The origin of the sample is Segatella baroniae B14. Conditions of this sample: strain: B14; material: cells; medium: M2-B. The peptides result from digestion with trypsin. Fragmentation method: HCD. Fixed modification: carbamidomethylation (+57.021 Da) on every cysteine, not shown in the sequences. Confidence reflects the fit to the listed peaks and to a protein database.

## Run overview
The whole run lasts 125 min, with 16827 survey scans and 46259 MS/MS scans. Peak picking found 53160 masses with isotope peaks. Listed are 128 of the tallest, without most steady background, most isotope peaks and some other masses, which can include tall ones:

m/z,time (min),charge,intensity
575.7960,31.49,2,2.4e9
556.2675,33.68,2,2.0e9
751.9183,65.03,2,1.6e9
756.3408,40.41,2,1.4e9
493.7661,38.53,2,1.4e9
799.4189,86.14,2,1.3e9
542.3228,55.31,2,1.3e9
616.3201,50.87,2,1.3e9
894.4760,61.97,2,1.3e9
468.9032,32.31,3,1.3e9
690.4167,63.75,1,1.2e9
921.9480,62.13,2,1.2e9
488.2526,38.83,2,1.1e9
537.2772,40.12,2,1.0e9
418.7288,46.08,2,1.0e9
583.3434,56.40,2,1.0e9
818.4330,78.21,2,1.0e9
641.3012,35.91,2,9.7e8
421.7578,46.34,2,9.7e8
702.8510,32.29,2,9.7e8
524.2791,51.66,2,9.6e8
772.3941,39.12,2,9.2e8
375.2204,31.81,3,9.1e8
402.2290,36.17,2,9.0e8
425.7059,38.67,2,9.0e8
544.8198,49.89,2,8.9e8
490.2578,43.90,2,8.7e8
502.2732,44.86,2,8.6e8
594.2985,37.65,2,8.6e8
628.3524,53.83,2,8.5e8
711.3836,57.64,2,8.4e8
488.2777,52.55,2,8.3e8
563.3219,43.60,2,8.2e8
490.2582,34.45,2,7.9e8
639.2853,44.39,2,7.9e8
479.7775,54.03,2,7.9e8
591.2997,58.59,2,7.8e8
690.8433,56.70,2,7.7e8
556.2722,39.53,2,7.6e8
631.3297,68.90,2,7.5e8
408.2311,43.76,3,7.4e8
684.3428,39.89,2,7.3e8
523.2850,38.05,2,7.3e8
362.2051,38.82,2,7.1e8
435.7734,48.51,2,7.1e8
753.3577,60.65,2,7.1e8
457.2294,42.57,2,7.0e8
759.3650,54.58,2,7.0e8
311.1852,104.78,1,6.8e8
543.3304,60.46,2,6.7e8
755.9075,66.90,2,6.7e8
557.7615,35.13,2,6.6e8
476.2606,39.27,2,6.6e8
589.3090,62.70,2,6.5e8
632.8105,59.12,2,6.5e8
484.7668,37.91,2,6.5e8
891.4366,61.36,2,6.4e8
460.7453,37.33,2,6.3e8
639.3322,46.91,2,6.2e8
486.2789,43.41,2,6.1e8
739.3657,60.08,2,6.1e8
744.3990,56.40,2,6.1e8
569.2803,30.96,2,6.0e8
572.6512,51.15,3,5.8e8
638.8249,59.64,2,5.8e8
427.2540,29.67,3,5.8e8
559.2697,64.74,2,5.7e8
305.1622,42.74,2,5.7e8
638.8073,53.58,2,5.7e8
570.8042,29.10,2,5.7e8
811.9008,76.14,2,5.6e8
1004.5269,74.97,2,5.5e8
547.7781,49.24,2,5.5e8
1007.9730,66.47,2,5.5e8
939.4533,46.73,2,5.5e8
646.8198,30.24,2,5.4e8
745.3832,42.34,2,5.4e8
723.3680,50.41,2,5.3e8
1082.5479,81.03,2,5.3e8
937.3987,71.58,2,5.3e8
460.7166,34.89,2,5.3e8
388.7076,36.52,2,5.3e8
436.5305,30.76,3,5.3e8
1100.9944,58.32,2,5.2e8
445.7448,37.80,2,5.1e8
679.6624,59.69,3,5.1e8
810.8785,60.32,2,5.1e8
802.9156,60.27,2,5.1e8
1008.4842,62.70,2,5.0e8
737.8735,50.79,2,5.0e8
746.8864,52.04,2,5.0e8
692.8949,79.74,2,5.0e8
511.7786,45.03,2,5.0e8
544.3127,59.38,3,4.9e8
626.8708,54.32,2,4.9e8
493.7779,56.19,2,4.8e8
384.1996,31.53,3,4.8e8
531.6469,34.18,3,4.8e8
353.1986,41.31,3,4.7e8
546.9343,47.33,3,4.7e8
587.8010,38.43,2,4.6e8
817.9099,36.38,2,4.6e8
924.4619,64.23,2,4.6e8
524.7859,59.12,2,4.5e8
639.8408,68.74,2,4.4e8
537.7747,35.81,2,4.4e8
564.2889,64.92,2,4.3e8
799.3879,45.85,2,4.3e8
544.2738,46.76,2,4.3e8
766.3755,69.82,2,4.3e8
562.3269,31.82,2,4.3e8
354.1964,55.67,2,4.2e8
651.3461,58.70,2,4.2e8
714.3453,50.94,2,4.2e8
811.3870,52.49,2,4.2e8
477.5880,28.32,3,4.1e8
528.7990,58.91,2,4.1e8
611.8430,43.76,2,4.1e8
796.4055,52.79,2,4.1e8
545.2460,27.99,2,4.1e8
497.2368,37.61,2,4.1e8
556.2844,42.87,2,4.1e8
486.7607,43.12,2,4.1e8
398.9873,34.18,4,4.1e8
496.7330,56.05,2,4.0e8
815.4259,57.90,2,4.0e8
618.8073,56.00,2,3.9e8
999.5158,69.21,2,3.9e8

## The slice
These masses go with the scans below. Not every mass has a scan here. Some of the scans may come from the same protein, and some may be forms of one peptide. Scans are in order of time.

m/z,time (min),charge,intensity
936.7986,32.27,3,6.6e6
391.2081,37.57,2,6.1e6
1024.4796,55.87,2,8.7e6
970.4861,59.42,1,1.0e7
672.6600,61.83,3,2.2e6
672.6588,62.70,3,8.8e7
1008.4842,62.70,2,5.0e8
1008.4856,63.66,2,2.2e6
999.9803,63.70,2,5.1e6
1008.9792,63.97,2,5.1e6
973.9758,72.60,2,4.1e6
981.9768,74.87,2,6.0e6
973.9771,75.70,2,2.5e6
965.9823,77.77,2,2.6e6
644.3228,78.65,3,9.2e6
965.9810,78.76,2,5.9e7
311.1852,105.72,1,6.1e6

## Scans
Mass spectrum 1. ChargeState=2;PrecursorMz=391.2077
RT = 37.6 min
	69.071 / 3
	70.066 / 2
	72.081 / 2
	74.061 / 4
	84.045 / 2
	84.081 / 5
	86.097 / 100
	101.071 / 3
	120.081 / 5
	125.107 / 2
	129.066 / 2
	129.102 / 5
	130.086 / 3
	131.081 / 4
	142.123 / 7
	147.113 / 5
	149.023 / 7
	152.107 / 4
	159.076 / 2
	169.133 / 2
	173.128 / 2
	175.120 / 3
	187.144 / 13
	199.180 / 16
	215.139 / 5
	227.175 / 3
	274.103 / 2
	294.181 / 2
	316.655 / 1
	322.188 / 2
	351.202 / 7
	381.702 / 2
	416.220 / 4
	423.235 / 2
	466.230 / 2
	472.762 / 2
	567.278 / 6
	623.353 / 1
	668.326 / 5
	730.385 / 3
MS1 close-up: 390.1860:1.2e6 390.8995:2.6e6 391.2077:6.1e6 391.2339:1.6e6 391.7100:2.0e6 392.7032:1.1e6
Fragment assignments: y1 = 147.11 | y2 = 294.18 | y3 = 351.20 | y4 = 466.23 | y5 = 567.28 | y6 = 668.33 | b2 = 215.14 | y1-H2O = 129.10 | y1-NH3 = 130.09 | a2 = 187.14 | int(TDG) = 274.10 | imm. T = 74.06 | imm. K-NH3 = 84.08 | imm. L/I = 86.10 | imm. F = 120.08
Putative IDs: {"LTTDGFK": "99%"}
Source protein: Outer membrane protein (PBR_0330, D8DXY1, Segatella baroniae)

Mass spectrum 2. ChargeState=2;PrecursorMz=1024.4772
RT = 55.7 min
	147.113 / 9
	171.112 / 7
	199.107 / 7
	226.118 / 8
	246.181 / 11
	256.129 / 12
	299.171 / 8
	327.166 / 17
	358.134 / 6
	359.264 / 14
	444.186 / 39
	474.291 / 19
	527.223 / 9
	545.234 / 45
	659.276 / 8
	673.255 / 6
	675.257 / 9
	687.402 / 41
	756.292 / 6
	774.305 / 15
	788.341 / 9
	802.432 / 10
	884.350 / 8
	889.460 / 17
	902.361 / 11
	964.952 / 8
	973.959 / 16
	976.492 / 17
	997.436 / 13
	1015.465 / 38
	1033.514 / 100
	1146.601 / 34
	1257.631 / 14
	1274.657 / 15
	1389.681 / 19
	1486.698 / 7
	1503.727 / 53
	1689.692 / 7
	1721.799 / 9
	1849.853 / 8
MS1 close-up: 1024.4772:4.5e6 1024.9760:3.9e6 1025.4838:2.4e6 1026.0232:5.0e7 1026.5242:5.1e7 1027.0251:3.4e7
Fragment assignments: y1 = 147.11 | y2 = 246.18 | y3 = 359.26 | y4 = 474.29 | y7 = 687.40 | y8 = 802.43 | y9 = 889.46 | y10 = 976.49 | y11 = 1033.51 | y12 = 1146.60 | y13 = 1274.66 | y14 = 1389.68 | y15 = 1503.73 | y16 = 1721.80 | y18 = 1849.85 | y19++ = 973.96 | b2 = 199.11 | b3 = 256.13 | b4 = 327.17 | b5 = 545.23 | b6 = 659.28 | b7 = 774.31 | b8 = 902.36 | b17 = 1689.69 | y13-NH3 = 1257.63 | y15-NH3 = 1486.70 | y19-H2O++ = 964.95 | b5-H2O = 527.22 | b7-H2O = 756.29 | b8-H2O = 884.35 | b9-H2O = 997.44 | a2 = 171.11 | a4 = 299.17 | int(PGA) = 226.12 | int(NDQ) = 358.13 | int(PGAW(diox)) = 444.19 | int(PGAW(diox)ND) = 673.26
Putative IDs: {"TPGAW(diox)NDQIGSSDGGVDLVK": "90%"}
Source protein: Outer membrane protein (PBR_0330, D8DXY1, Segatella baroniae)

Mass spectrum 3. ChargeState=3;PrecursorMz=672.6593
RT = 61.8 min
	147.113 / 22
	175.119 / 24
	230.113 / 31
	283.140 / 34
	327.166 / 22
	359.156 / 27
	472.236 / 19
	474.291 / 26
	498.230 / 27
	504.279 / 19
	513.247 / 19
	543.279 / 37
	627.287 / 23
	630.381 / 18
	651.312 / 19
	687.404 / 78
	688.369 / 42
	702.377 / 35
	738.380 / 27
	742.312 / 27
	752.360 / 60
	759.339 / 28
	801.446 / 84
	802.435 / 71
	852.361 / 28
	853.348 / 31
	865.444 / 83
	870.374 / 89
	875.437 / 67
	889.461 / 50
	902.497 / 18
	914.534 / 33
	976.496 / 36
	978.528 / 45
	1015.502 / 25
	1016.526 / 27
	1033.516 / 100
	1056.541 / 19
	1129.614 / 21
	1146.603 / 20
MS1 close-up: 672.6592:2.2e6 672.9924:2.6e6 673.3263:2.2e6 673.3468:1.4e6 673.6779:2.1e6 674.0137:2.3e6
Compared with scan 2, the neutral mass is about 31.98 Da lighter. Recurring here: that scan's y1, y4, y7, y8, y9, y10, y11 and y12. Shifted by that mass: that scan's b5 to 513.25, b6 to 627.29, b7 to 742.31, b8 to 870.37.
Fragment assignments: y1 = 147.11 | y4 = 474.29 | y6 = 630.38 | y7 = 687.40 | y8 = 802.44 | y9 = 889.46 | y10 = 976.50 | y11 = 1033.52 | y12 = 1146.60 | y15++ = 752.36 | b4 = 327.17 | b5 = 513.25 | b6 = 627.29 | b7 = 742.31 | b8 = 870.37 | y11-H2O = 1015.50 | b8-H2O = 852.36 | b8-NH3 = 853.35
Putative IDs: {"TPGAWNDQIGSSDGGVDLVK": "99%"}
Source protein: Outer membrane protein (PBR_0330, D8DXY1, Segatella baroniae)
Probable second peptide in the scan: TQELAPGQSQILTM(ox)TIDR/3 at m/z 673.34, with y1 = 175.12 | b2 = 230.11 | b3 = 359.16 | y4 = 504.28 | b5 = 543.28 | y5 = 651.31 | y7 = 865.44 | y8 = 978.53

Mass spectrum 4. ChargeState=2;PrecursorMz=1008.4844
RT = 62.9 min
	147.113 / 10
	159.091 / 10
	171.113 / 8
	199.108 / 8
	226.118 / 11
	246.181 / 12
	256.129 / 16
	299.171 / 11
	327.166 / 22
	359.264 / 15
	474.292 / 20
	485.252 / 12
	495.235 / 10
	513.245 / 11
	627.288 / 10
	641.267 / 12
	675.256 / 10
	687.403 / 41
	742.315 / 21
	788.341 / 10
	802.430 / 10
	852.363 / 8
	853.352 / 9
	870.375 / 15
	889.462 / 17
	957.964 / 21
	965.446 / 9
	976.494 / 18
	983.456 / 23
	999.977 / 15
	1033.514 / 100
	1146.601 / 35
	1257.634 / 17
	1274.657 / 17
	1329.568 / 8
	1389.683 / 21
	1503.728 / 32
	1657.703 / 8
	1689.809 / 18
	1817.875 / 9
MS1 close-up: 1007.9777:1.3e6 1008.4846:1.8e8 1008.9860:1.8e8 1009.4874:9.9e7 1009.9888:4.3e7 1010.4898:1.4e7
Same neutral mass as scan 3, in a different charge state. Shared peaks include scan 3's y1, y4, y7, y8, y9, y10, y11 and y12.
Fragment assignments: y1 = 147.11 | y2 = 246.18 | y3 = 359.26 | y4 = 474.29 | y7 = 687.40 | y8 = 802.43 | y9 = 889.46 | y10 = 976.49 | y11 = 1033.51 | y12 = 1146.60 | y13 = 1274.66 | y14 = 1389.68 | y15 = 1503.73 | y16 = 1689.81 | y18 = 1817.88 | y19++ = 957.96 | b2 = 199.11 | b3 = 256.13 | b4 = 327.17 | b5 = 513.25 | b6 = 627.29 | b7 = 742.32 | b8 = 870.38 | b9 = 983.46 | b13 = 1329.57 | b17 = 1657.70 | y13-NH3 = 1257.63 | b5-H2O = 495.24 | b8-H2O = 852.36 | b8-NH3 = 853.35 | b9-H2O = 965.45 | a2 = 171.11 | a4 = 299.17 | a5 = 485.25 | p-NH3++ = 999.98 | int(PGA) = 226.12 | int(PGAWND) = 641.27 | imm. W = 159.09
Putative IDs: {"TPGAWNDQIGSSDGGVDLVK": "99%"}
Source protein: Outer membrane protein (PBR_0330, D8DXY1, Segatella baroniae)

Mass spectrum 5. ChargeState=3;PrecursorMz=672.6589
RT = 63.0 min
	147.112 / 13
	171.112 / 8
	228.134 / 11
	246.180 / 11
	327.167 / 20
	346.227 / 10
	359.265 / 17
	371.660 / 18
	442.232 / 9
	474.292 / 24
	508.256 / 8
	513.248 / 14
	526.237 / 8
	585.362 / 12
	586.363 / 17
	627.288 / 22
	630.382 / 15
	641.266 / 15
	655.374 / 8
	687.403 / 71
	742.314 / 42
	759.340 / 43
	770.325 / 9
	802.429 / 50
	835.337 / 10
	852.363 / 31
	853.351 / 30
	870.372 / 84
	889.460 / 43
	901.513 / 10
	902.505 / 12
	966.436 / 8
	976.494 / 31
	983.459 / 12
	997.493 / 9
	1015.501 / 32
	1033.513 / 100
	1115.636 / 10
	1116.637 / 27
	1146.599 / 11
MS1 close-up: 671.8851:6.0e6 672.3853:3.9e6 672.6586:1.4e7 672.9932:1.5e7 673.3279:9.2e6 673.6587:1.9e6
The same neutral mass as scan 4, at another charge and at about the same time. The peaks in common include that scan's y3, y4, y7, y8, y9, y10, y11 and y12.
Fragment assignments: y1 = 147.11 | y2 = 246.18 | y3 = 359.27 | y4 = 474.29 | y6 = 630.38 | y7 = 687.40 | y8 = 802.43 | y9 = 889.46 | y10 = 976.49 | y11 = 1033.51 | y12 = 1146.60 | b4 = 327.17 | b5 = 513.25 | b6 = 627.29 | b7 = 742.31 | b8 = 870.37 | b9 = 983.46 | y11-H2O = 1015.50 | y11-H2O++ = 508.26 | b8-H2O = 852.36 | b8-NH3 = 853.35 | b9-NH3 = 966.44 | a2 = 171.11 | a3 = 228.13 | int(PGAWN) = 526.24 | int(PGAWND) = 641.27
Putative IDs: {"TPGAWNDQIGSSDGGVDLVK": "98%"}
Source protein: Outer membrane protein (PBR_0330, D8DXY1, Segatella baroniae)

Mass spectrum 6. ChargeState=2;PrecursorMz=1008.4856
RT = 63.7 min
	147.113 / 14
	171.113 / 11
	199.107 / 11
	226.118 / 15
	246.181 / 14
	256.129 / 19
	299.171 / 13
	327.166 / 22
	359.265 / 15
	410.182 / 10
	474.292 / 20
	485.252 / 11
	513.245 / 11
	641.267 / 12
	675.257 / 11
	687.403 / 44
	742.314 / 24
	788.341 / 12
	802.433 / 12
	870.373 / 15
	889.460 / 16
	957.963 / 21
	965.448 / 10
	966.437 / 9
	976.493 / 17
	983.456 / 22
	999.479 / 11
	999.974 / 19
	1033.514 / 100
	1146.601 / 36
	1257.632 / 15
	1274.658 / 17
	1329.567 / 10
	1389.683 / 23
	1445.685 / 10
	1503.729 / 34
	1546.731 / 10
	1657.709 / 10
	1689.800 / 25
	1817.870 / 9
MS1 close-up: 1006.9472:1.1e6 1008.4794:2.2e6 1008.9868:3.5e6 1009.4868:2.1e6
Same neutral mass as scan 3, in a different charge state, but 2 min later. Shared peaks include scan 3's y1, y4, y7, y8, y9, y10, y11 and y12.
Fragment assignments: y1 = 147.11 | y2 = 246.18 | y3 = 359.27 | y4 = 474.29 | y7 = 687.40 | y8 = 802.43 | y9 = 889.46 | y10 = 976.49 | y11 = 1033.51 | y12 = 1146.60 | y13 = 1274.66 | y14 = 1389.68 | y15 = 1503.73 | y16 = 1689.80 | y18 = 1817.87 | y19++ = 957.96 | b2 = 199.11 | b3 = 256.13 | b4 = 327.17 | b5 = 513.25 | b7 = 742.31 | b8 = 870.37 | b9 = 983.46 | b13 = 1329.57 | b17 = 1657.71 | y13-NH3 = 1257.63 | b9-H2O = 965.45 | b9-NH3 = 966.44 | a2 = 171.11 | a4 = 299.17 | a5 = 485.25 | p-H2O++ = 999.48 | p-NH3++ = 999.97 | int(PGA) = 226.12 | int(PGAWND) = 641.27
Putative IDs: {"TPGAWNDQIGSSDGGVDLVK": "99%"}
Source protein: Outer membrane protein (PBR_0330, D8DXY1, Segatella baroniae)

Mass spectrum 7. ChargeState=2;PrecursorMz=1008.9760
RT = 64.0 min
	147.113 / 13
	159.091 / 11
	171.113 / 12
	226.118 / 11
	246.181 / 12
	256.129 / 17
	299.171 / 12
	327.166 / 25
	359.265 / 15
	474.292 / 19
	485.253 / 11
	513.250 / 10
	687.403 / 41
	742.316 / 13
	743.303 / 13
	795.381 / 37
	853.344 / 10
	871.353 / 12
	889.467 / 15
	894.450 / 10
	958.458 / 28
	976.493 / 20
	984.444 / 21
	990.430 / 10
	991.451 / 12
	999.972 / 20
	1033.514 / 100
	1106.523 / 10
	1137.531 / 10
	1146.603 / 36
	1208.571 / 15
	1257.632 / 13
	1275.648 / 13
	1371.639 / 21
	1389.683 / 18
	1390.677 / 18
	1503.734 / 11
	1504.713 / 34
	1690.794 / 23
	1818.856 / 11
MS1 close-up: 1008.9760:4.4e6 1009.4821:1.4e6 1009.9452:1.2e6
Relative to scan 6, the neutral mass is about 0.98 Da heavier. The peaks in common include scan 6's y2, y3, y4, y7, y9, y10, y11 and y12. Shifted by that mass: that scan's b8 to 871.35, b9 to 984.44, y13 to 1275.65, y14 to 1390.68, y15 to 1504.71.
Fragment assignments: y1 = 147.11 | y2 = 246.18 | y3 = 359.27 | y4 = 474.29 | y7 = 687.40 | y9 = 889.47 | y10 = 976.49 | y11 = 1033.51 | y12 = 1146.60 | y13 = 1275.65 | y14 = 1390.68 | y15 = 1504.71 | y16 = 1690.79 | y18 = 1818.86 | y19++ = 958.46 | b3 = 256.13 | b4 = 327.17 | b5 = 513.25 | b7 = 742.32 | b8 = 871.35 | b9 = 984.44 | y13-H2O = 1257.63 | b8-H2O = 853.34 | a2 = 171.11 | a4 = 299.17 | a5 = 485.25 | p-H2O++ = 999.97 | int(PGA) = 226.12 | imm. W = 159.09
Putative IDs: {"TPGAWNDQ(deam)IGSSDGGVDLVK": "50%", "TPGAWN(deam)DQIGSSDGGVDLVK": "45%"}
Source protein: Outer membrane protein (PBR_0330, D8DXY1, Segatella baroniae)

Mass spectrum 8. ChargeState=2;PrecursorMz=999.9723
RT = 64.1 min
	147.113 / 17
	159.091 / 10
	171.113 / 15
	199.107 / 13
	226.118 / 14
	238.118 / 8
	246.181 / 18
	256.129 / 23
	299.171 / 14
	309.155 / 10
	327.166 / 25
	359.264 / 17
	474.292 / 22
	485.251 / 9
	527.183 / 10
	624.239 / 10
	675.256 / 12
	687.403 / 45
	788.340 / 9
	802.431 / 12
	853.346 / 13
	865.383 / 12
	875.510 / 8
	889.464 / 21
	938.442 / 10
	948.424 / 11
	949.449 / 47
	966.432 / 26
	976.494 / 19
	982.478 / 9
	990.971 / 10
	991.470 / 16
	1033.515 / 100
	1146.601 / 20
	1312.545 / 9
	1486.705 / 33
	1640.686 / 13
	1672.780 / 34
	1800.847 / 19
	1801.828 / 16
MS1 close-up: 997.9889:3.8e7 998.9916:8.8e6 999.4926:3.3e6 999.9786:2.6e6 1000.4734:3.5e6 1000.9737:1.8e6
Fragment assignments: y1 = 147.11 | y2 = 246.18 | y3 = 359.26 | y4 = 474.29 | y7 = 687.40 | y8 = 802.43 | y9 = 889.46 | y10 = 976.49 | y11 = 1033.52 | y12 = 1146.60 | y15 = 1486.71 | y16 = 1672.78 | y18 = 1800.85 | y19++ = 949.45 | b2 = 199.11 | b3 = 256.13 | b4 = 327.17 | b8 = 853.35 | b9 = 966.43 | b13 = 1312.55 | b17 = 1640.69 | b3-H2O = 238.12 | b4-H2O = 309.16 | b9-H2O = 948.42 | a2 = 171.11 | a4 = 299.17 | a9 = 938.44 | p-H2O++ = 990.97 | int(PGA) = 226.12 | int(PGAWN(-nh3)D) = 624.24 | imm. W = 159.09 | p-H2O++ iso1 = 991.47
Putative IDs: {"TPGAWN(-nh3)DQIGSSDGGVDLVK": "45%", "TPGAWNDQ(-nh3)IGSSDGGVDLVK": "30%"}
Source protein: Outer membrane protein (PBR_0330, D8DXY1, Segatella baroniae), if the peptide is right

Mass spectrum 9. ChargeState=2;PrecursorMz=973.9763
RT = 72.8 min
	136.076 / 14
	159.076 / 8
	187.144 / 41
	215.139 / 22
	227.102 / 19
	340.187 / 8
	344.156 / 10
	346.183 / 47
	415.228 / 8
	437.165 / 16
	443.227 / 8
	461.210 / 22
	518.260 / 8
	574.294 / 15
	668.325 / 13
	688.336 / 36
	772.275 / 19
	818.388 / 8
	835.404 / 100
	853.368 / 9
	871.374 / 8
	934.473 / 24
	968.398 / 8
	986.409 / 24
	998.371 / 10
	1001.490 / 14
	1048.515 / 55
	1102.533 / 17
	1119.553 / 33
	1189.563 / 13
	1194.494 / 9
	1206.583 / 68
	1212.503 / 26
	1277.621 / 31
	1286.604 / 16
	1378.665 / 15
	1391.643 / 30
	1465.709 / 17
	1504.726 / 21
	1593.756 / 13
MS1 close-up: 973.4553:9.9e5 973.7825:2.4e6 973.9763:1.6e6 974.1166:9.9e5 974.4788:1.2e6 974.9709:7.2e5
Fragment assignments: y6 = 668.33 | y9 = 1001.49 | y10 = 1102.53 | y12 = 1391.64 | y13 = 1504.73 | b2 = 159.08 | b4 = 344.16 | b5 = 443.23 | y11-H2O = 1286.60 | a5 = 415.23 | imm. Y = 136.08
Putative IDs: {"TGQGVISW(ox)TGYLTTDGFK": "40%"}
Source protein: Outer membrane protein (PBR_0330, D8DXY1, Segatella baroniae), if the peptide is right

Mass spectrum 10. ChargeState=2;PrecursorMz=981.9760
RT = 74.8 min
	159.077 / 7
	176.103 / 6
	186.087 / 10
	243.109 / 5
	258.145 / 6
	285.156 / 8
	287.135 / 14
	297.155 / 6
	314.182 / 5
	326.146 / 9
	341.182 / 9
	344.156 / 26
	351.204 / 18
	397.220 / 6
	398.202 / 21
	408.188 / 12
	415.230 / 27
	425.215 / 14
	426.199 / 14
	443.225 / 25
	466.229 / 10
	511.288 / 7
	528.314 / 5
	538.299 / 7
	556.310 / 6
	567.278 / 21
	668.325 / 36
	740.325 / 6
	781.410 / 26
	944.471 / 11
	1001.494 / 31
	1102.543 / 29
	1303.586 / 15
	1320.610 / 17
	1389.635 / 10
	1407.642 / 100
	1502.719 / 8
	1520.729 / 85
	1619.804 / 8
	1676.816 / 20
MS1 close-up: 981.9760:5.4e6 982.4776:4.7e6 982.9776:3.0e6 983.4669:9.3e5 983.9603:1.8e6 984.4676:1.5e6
Relative to scan 1, this peptide measures about 1181.54 Da heavier. Shared peaks include that scan's y3, y4, y5 and y6.
Fragment assignments: y3 = 351.20 | y4 = 466.23 | y5 = 567.28 | y6 = 668.33 | y7 = 781.41 | y8 = 944.47 | y9 = 1001.49 | y10 = 1102.54 | y11 = 1320.61 | y12 = 1407.64 | y13 = 1520.73 | y14 = 1619.80 | y15 = 1676.82 | b2 = 159.08 | b3 = 287.14 | b4 = 344.16 | b5 = 443.23 | b6 = 556.31 | y11-NH3 = 1303.59 | y12-H2O = 1389.64 | y13-H2O = 1502.72 | b4-H2O = 326.15 | b5-H2O = 425.22 | b5-NH3 = 426.20 | b6-H2O = 538.30 | a5 = 415.23 | a6 = 528.31 | int(GQ) = 186.09 | int(GQG) = 243.11 | int(QGV) = 285.16
Putative IDs: {"TGQGVISW(diox)TGYLTTDGFK": "90%"}
Source protein: Outer membrane protein (PBR_0330, D8DXY1, Segatella baroniae)

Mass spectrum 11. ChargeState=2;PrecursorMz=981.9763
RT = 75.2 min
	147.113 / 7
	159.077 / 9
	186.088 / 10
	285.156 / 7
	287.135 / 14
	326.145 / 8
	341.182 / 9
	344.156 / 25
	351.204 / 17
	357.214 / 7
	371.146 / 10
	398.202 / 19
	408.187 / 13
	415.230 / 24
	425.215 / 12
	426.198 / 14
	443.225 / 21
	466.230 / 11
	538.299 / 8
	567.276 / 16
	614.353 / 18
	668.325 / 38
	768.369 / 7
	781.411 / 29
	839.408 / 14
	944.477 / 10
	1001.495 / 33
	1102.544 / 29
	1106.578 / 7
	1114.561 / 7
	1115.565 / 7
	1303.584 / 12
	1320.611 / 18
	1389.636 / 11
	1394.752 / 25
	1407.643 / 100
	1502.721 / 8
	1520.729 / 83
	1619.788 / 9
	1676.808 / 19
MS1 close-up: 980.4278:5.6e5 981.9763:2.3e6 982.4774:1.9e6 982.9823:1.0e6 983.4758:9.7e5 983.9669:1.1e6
Same precursor as scan 10 and at about the same time. Recurring here: that scan's y8, y9, y10, y11, y12, y13, y14 and y15.
Fragment assignments: y1 = 147.11 | y3 = 351.20 | y4 = 466.23 | y5 = 567.28 | y6 = 668.33 | y7 = 781.41 | y8 = 944.48 | y9 = 1001.50 | y10 = 1102.54 | y11 = 1320.61 | y12 = 1407.64 | y13 = 1520.73 | y14 = 1619.79 | y15 = 1676.81 | b2 = 159.08 | b3 = 287.14 | b4 = 344.16 | b5 = 443.23 | y11-NH3 = 1303.58 | y12-H2O = 1389.64 | y13-H2O = 1502.72 | b4-H2O = 326.15 | b5-H2O = 425.22 | b5-NH3 = 426.20 | b6-H2O = 538.30 | a5 = 415.23 | int(GQ) = 186.09 | int(QGV) = 285.16 | int(GVIS) = 357.21
Putative IDs: {"TGQGVISW(diox)TGYLTTDGFK": "90%"}
Source protein: Outer membrane protein (PBR_0330, D8DXY1, Segatella baroniae)

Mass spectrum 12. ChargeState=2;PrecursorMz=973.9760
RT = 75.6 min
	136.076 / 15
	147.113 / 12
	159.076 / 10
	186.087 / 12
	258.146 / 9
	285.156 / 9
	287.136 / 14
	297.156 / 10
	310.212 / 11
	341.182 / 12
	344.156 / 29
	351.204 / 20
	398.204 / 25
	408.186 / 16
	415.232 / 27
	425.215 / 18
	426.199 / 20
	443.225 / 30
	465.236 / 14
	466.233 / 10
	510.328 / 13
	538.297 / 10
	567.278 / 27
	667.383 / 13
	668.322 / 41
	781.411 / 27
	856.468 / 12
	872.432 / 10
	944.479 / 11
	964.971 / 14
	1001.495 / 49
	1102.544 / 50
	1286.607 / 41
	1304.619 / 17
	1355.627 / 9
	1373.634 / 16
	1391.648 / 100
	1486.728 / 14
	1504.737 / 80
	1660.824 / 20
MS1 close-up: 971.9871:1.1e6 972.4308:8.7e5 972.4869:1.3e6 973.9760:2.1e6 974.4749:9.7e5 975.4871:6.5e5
Relative to scan 10, the neutral mass is about 16.00 Da lighter. Recurring here: that scan's y3, y4, y5, y6, y7, y8, y9 and y10. Shifted by that mass: scan 10's y11 to 1304.62, y12 to 1391.65, y13 to 1504.74, y15 to 1660.82.
Fragment assignments: y1 = 147.11 | y3 = 351.20 | y4 = 466.23 | y5 = 567.28 | y6 = 668.32 | y7 = 781.41 | y8 = 944.48 | y9 = 1001.50 | y10 = 1102.54 | y11 = 1304.62 | y12 = 1391.65 | y13 = 1504.74 | y15 = 1660.82 | b2 = 159.08 | b3 = 287.14 | b4 = 344.16 | b5 = 443.23 | y11-H2O = 1286.61 | y12-H2O = 1373.63 | y13-H2O = 1486.73 | b5-H2O = 425.22 | b5-NH3 = 426.20 | b6-H2O = 538.30 | a5 = 415.23 | p-H2O++ = 964.97 | int(GQ) = 186.09 | int(QGV) = 285.16 | imm. Y = 136.08
Putative IDs: {"TGQGVISW(ox)TGYLTTDGFK": "90%"}
Source protein: Outer membrane protein (PBR_0330, D8DXY1, Segatella baroniae)

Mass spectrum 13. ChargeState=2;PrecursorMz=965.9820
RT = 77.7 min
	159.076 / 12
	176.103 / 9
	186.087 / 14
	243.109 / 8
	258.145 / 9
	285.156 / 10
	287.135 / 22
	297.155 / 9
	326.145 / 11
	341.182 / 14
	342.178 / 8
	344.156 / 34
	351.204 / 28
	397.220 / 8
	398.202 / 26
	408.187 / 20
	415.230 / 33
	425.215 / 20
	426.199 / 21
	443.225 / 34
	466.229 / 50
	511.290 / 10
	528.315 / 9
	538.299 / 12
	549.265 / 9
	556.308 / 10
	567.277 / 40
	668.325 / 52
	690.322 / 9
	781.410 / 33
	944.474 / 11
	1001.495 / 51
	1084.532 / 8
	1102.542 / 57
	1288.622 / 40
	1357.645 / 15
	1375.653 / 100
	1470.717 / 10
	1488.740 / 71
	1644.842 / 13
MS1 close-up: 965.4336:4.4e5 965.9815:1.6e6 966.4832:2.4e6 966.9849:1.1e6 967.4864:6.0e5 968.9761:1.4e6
Against scan 12, the neutral mass is about 15.99 Da lighter. Recurring here: that scan's y3, y4, y5, y6, y7, y8, y9 and y10. Moved by the same mass: scan 12's y11 to 1288.62, y12 to 1375.65, y13 to 1488.74.
Fragment assignments: y3 = 351.20 | y4 = 466.23 | y5 = 567.28 | y6 = 668.33 | y7 = 781.41 | y8 = 944.47 | y9 = 1001.50 | y10 = 1102.54 | y11 = 1288.62 | y12 = 1375.65 | y13 = 1488.74 | b2 = 159.08 | b3 = 287.14 | b4 = 344.16 | b5 = 443.23 | b6 = 556.31 | y5-H2O = 549.27 | y10-H2O = 1084.53 | y12-H2O = 1357.65 | y13-H2O = 1470.72 | b4-H2O = 326.15 | b5-H2O = 425.22 | b5-NH3 = 426.20 | b6-H2O = 538.30 | a5 = 415.23 | a6 = 528.32 | int(GQ) = 186.09 | int(GQG) = 243.11 | int(QGV) = 285.16 | int(GQGV) = 342.18
Putative IDs: {"TGQGVISWTGYLTTDGFK": "99%"}
Source protein: Outer membrane protein (PBR_0330, D8DXY1, Segatella baroniae)

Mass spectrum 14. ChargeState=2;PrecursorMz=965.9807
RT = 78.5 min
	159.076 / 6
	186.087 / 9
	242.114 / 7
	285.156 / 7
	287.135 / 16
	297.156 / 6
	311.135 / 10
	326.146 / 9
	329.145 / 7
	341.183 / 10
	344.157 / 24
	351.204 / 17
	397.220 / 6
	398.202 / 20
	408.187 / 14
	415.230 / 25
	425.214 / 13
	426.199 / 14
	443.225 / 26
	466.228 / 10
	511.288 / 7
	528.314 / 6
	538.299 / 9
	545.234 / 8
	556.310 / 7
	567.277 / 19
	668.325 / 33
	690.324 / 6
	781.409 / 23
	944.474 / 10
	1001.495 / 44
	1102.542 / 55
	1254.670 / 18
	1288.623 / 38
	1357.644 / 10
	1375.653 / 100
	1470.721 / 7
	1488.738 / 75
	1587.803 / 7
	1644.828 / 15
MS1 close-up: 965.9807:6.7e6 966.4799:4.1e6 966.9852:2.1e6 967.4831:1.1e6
The same precursor as scan 13. Recurring here: that scan's y6, y7, y8, y9, y10, y11, y12 and y13.
Fragment assignments: y3 = 351.20 | y4 = 466.23 | y5 = 567.28 | y6 = 668.33 | y7 = 781.41 | y8 = 944.47 | y9 = 1001.50 | y10 = 1102.54 | y11 = 1288.62 | y12 = 1375.65 | y13 = 1488.74 | y14 = 1587.80 | y15 = 1644.83 | b2 = 159.08 | b3 = 287.14 | b4 = 344.16 | b5 = 443.23 | b6 = 556.31 | y12-H2O = 1357.64 | y13-H2O = 1470.72 | b4-H2O = 326.15 | b5-H2O = 425.21 | b5-NH3 = 426.20 | b6-H2O = 538.30 | a5 = 415.23 | a6 = 528.31 | int(GQ) = 186.09 | int(QGV) = 285.16
Putative IDs: {"TGQGVISWTGYLTTDGFK": "99%"}
Source protein: Outer membrane protein (PBR_0330, D8DXY1, Segatella baroniae)

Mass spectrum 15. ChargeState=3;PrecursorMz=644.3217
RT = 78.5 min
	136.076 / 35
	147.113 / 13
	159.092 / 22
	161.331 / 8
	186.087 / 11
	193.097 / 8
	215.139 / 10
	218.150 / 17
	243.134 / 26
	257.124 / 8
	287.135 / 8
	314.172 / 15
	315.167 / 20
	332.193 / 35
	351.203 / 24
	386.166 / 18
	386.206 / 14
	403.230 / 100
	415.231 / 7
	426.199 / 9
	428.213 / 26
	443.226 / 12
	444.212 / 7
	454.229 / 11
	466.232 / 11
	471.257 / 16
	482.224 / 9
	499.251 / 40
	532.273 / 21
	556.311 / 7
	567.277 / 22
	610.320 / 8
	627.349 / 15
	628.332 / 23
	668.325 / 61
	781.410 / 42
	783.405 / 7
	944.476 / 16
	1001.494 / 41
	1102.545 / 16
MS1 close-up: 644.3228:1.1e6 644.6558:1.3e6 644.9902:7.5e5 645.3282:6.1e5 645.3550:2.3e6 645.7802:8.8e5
The same neutral mass as scan 14, in a different charge state and at about the same time. Recurring here: that scan's y3, y4, y5, y6, y7, y8, y9 and y10.
Fragment assignments: y1 = 147.11 | y3 = 351.20 | y4 = 466.23 | y5 = 567.28 | y6 = 668.33 | y7 = 781.41 | y8 = 944.48 | y9 = 1001.49 | y10 = 1102.55 | b3 = 287.14 | b5 = 443.23 | b6 = 556.31 | b5-NH3 = 426.20 | a5 = 415.23 | int(GQ) = 186.09 | int(LT) = 215.14 | imm. Y = 136.08 | imm. W = 159.09
Putative IDs: {"TGQGVISWTGYLTTDGFK": "99%"}
Source protein: Outer membrane protein (PBR_0330, D8DXY1, Segatella baroniae)

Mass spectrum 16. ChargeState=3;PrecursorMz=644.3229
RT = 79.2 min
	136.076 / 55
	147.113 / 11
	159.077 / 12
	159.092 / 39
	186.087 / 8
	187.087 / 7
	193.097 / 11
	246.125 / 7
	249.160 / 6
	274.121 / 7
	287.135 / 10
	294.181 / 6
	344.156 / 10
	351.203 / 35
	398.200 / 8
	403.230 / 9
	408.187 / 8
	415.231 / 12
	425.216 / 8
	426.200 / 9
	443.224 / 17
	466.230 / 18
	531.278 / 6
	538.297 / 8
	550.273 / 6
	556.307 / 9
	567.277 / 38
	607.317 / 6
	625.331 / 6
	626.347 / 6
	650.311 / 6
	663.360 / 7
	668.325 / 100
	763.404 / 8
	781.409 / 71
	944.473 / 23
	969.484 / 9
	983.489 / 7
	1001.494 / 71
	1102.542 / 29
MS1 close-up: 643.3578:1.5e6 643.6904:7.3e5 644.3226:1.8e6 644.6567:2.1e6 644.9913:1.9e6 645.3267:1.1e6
Same neutral mass as scan 14, at another charge. The peaks in common include scan 14's y3, y4, y5, y6, y7, y8, y9 and y10.
Fragment assignments: y1 = 147.11 | y2 = 294.18 | y3 = 351.20 | y4 = 466.23 | y5 = 567.28 | y6 = 668.33 | y7 = 781.41 | y8 = 944.47 | y9 = 1001.49 | y10 = 1102.54 | b2 = 159.08 | b3 = 287.14 | b4 = 344.16 | b5 = 443.22 | b6 = 556.31 | y6-H2O = 650.31 | y7-H2O = 763.40 | y9-H2O = 983.49 | b5-H2O = 425.22 | b5-NH3 = 426.20 | b6-H2O = 538.30 | b7-H2O = 625.33 | b10-H2O = 969.48 | a5 = 415.23 | int(GQ) = 186.09 | imm. Y = 136.08 | imm. W = 159.09
Putative IDs: {"TGQGVISWTGYLTTDGFK": "99%"}
Source protein: Outer membrane protein (PBR_0330, D8DXY1, Segatella baroniae)

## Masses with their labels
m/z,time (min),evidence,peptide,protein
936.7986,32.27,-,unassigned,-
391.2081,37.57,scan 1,LTTDGFK,Outer membrane protein (D8DXY1)
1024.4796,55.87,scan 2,TPGAW(diox)NDQIGSSDGGVDLVK,Outer membrane protein (D8DXY1)
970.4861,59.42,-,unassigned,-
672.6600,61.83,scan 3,TPGAWNDQIGSSDGGVDLVK,Outer membrane protein (D8DXY1)
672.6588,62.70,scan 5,TPGAWNDQIGSSDGGVDLVK,Outer membrane protein (D8DXY1)
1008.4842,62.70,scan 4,TPGAWNDQIGSSDGGVDLVK,Outer membrane protein (D8DXY1)
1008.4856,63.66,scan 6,TPGAWNDQIGSSDGGVDLVK,Outer membrane protein (D8DXY1)
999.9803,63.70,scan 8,TPGAWN(-nh3)DQIGSSDGGVDLVK (only a guess),"Outer membrane protein (D8DXY1), if the peptide is right"
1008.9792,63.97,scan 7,TPGAWNDQ(deam)IGSSDGGVDLVK (site uncertain),Outer membrane protein (D8DXY1)
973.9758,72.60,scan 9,TGQGVISW(ox)TGYLTTDGFK (only a guess),"Outer membrane protein (D8DXY1), if the peptide is right"
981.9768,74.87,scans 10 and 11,TGQGVISW(diox)TGYLTTDGFK,Outer membrane protein (D8DXY1)
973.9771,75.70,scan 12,TGQGVISW(ox)TGYLTTDGFK,Outer membrane protein (D8DXY1)
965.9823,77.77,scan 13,TGQGVISWTGYLTTDGFK,Outer membrane protein (D8DXY1)
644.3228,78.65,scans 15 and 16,TGQGVISWTGYLTTDGFK,Outer membrane protein (D8DXY1)
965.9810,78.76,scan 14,TGQGVISWTGYLTTDGFK,Outer membrane protein (D8DXY1)
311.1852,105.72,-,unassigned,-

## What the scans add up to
- Scans 1, 2, 3, 4, 5, 6, 7, 10, 11, 12, 13, 14, 15 and 16: 3 peptides of Outer membrane protein (PBR_0330, D8DXY1, Segatella baroniae). These scans cover residues 212-229 and 233-252 of its 402 residues. Scans 8 and 9 may belong here too.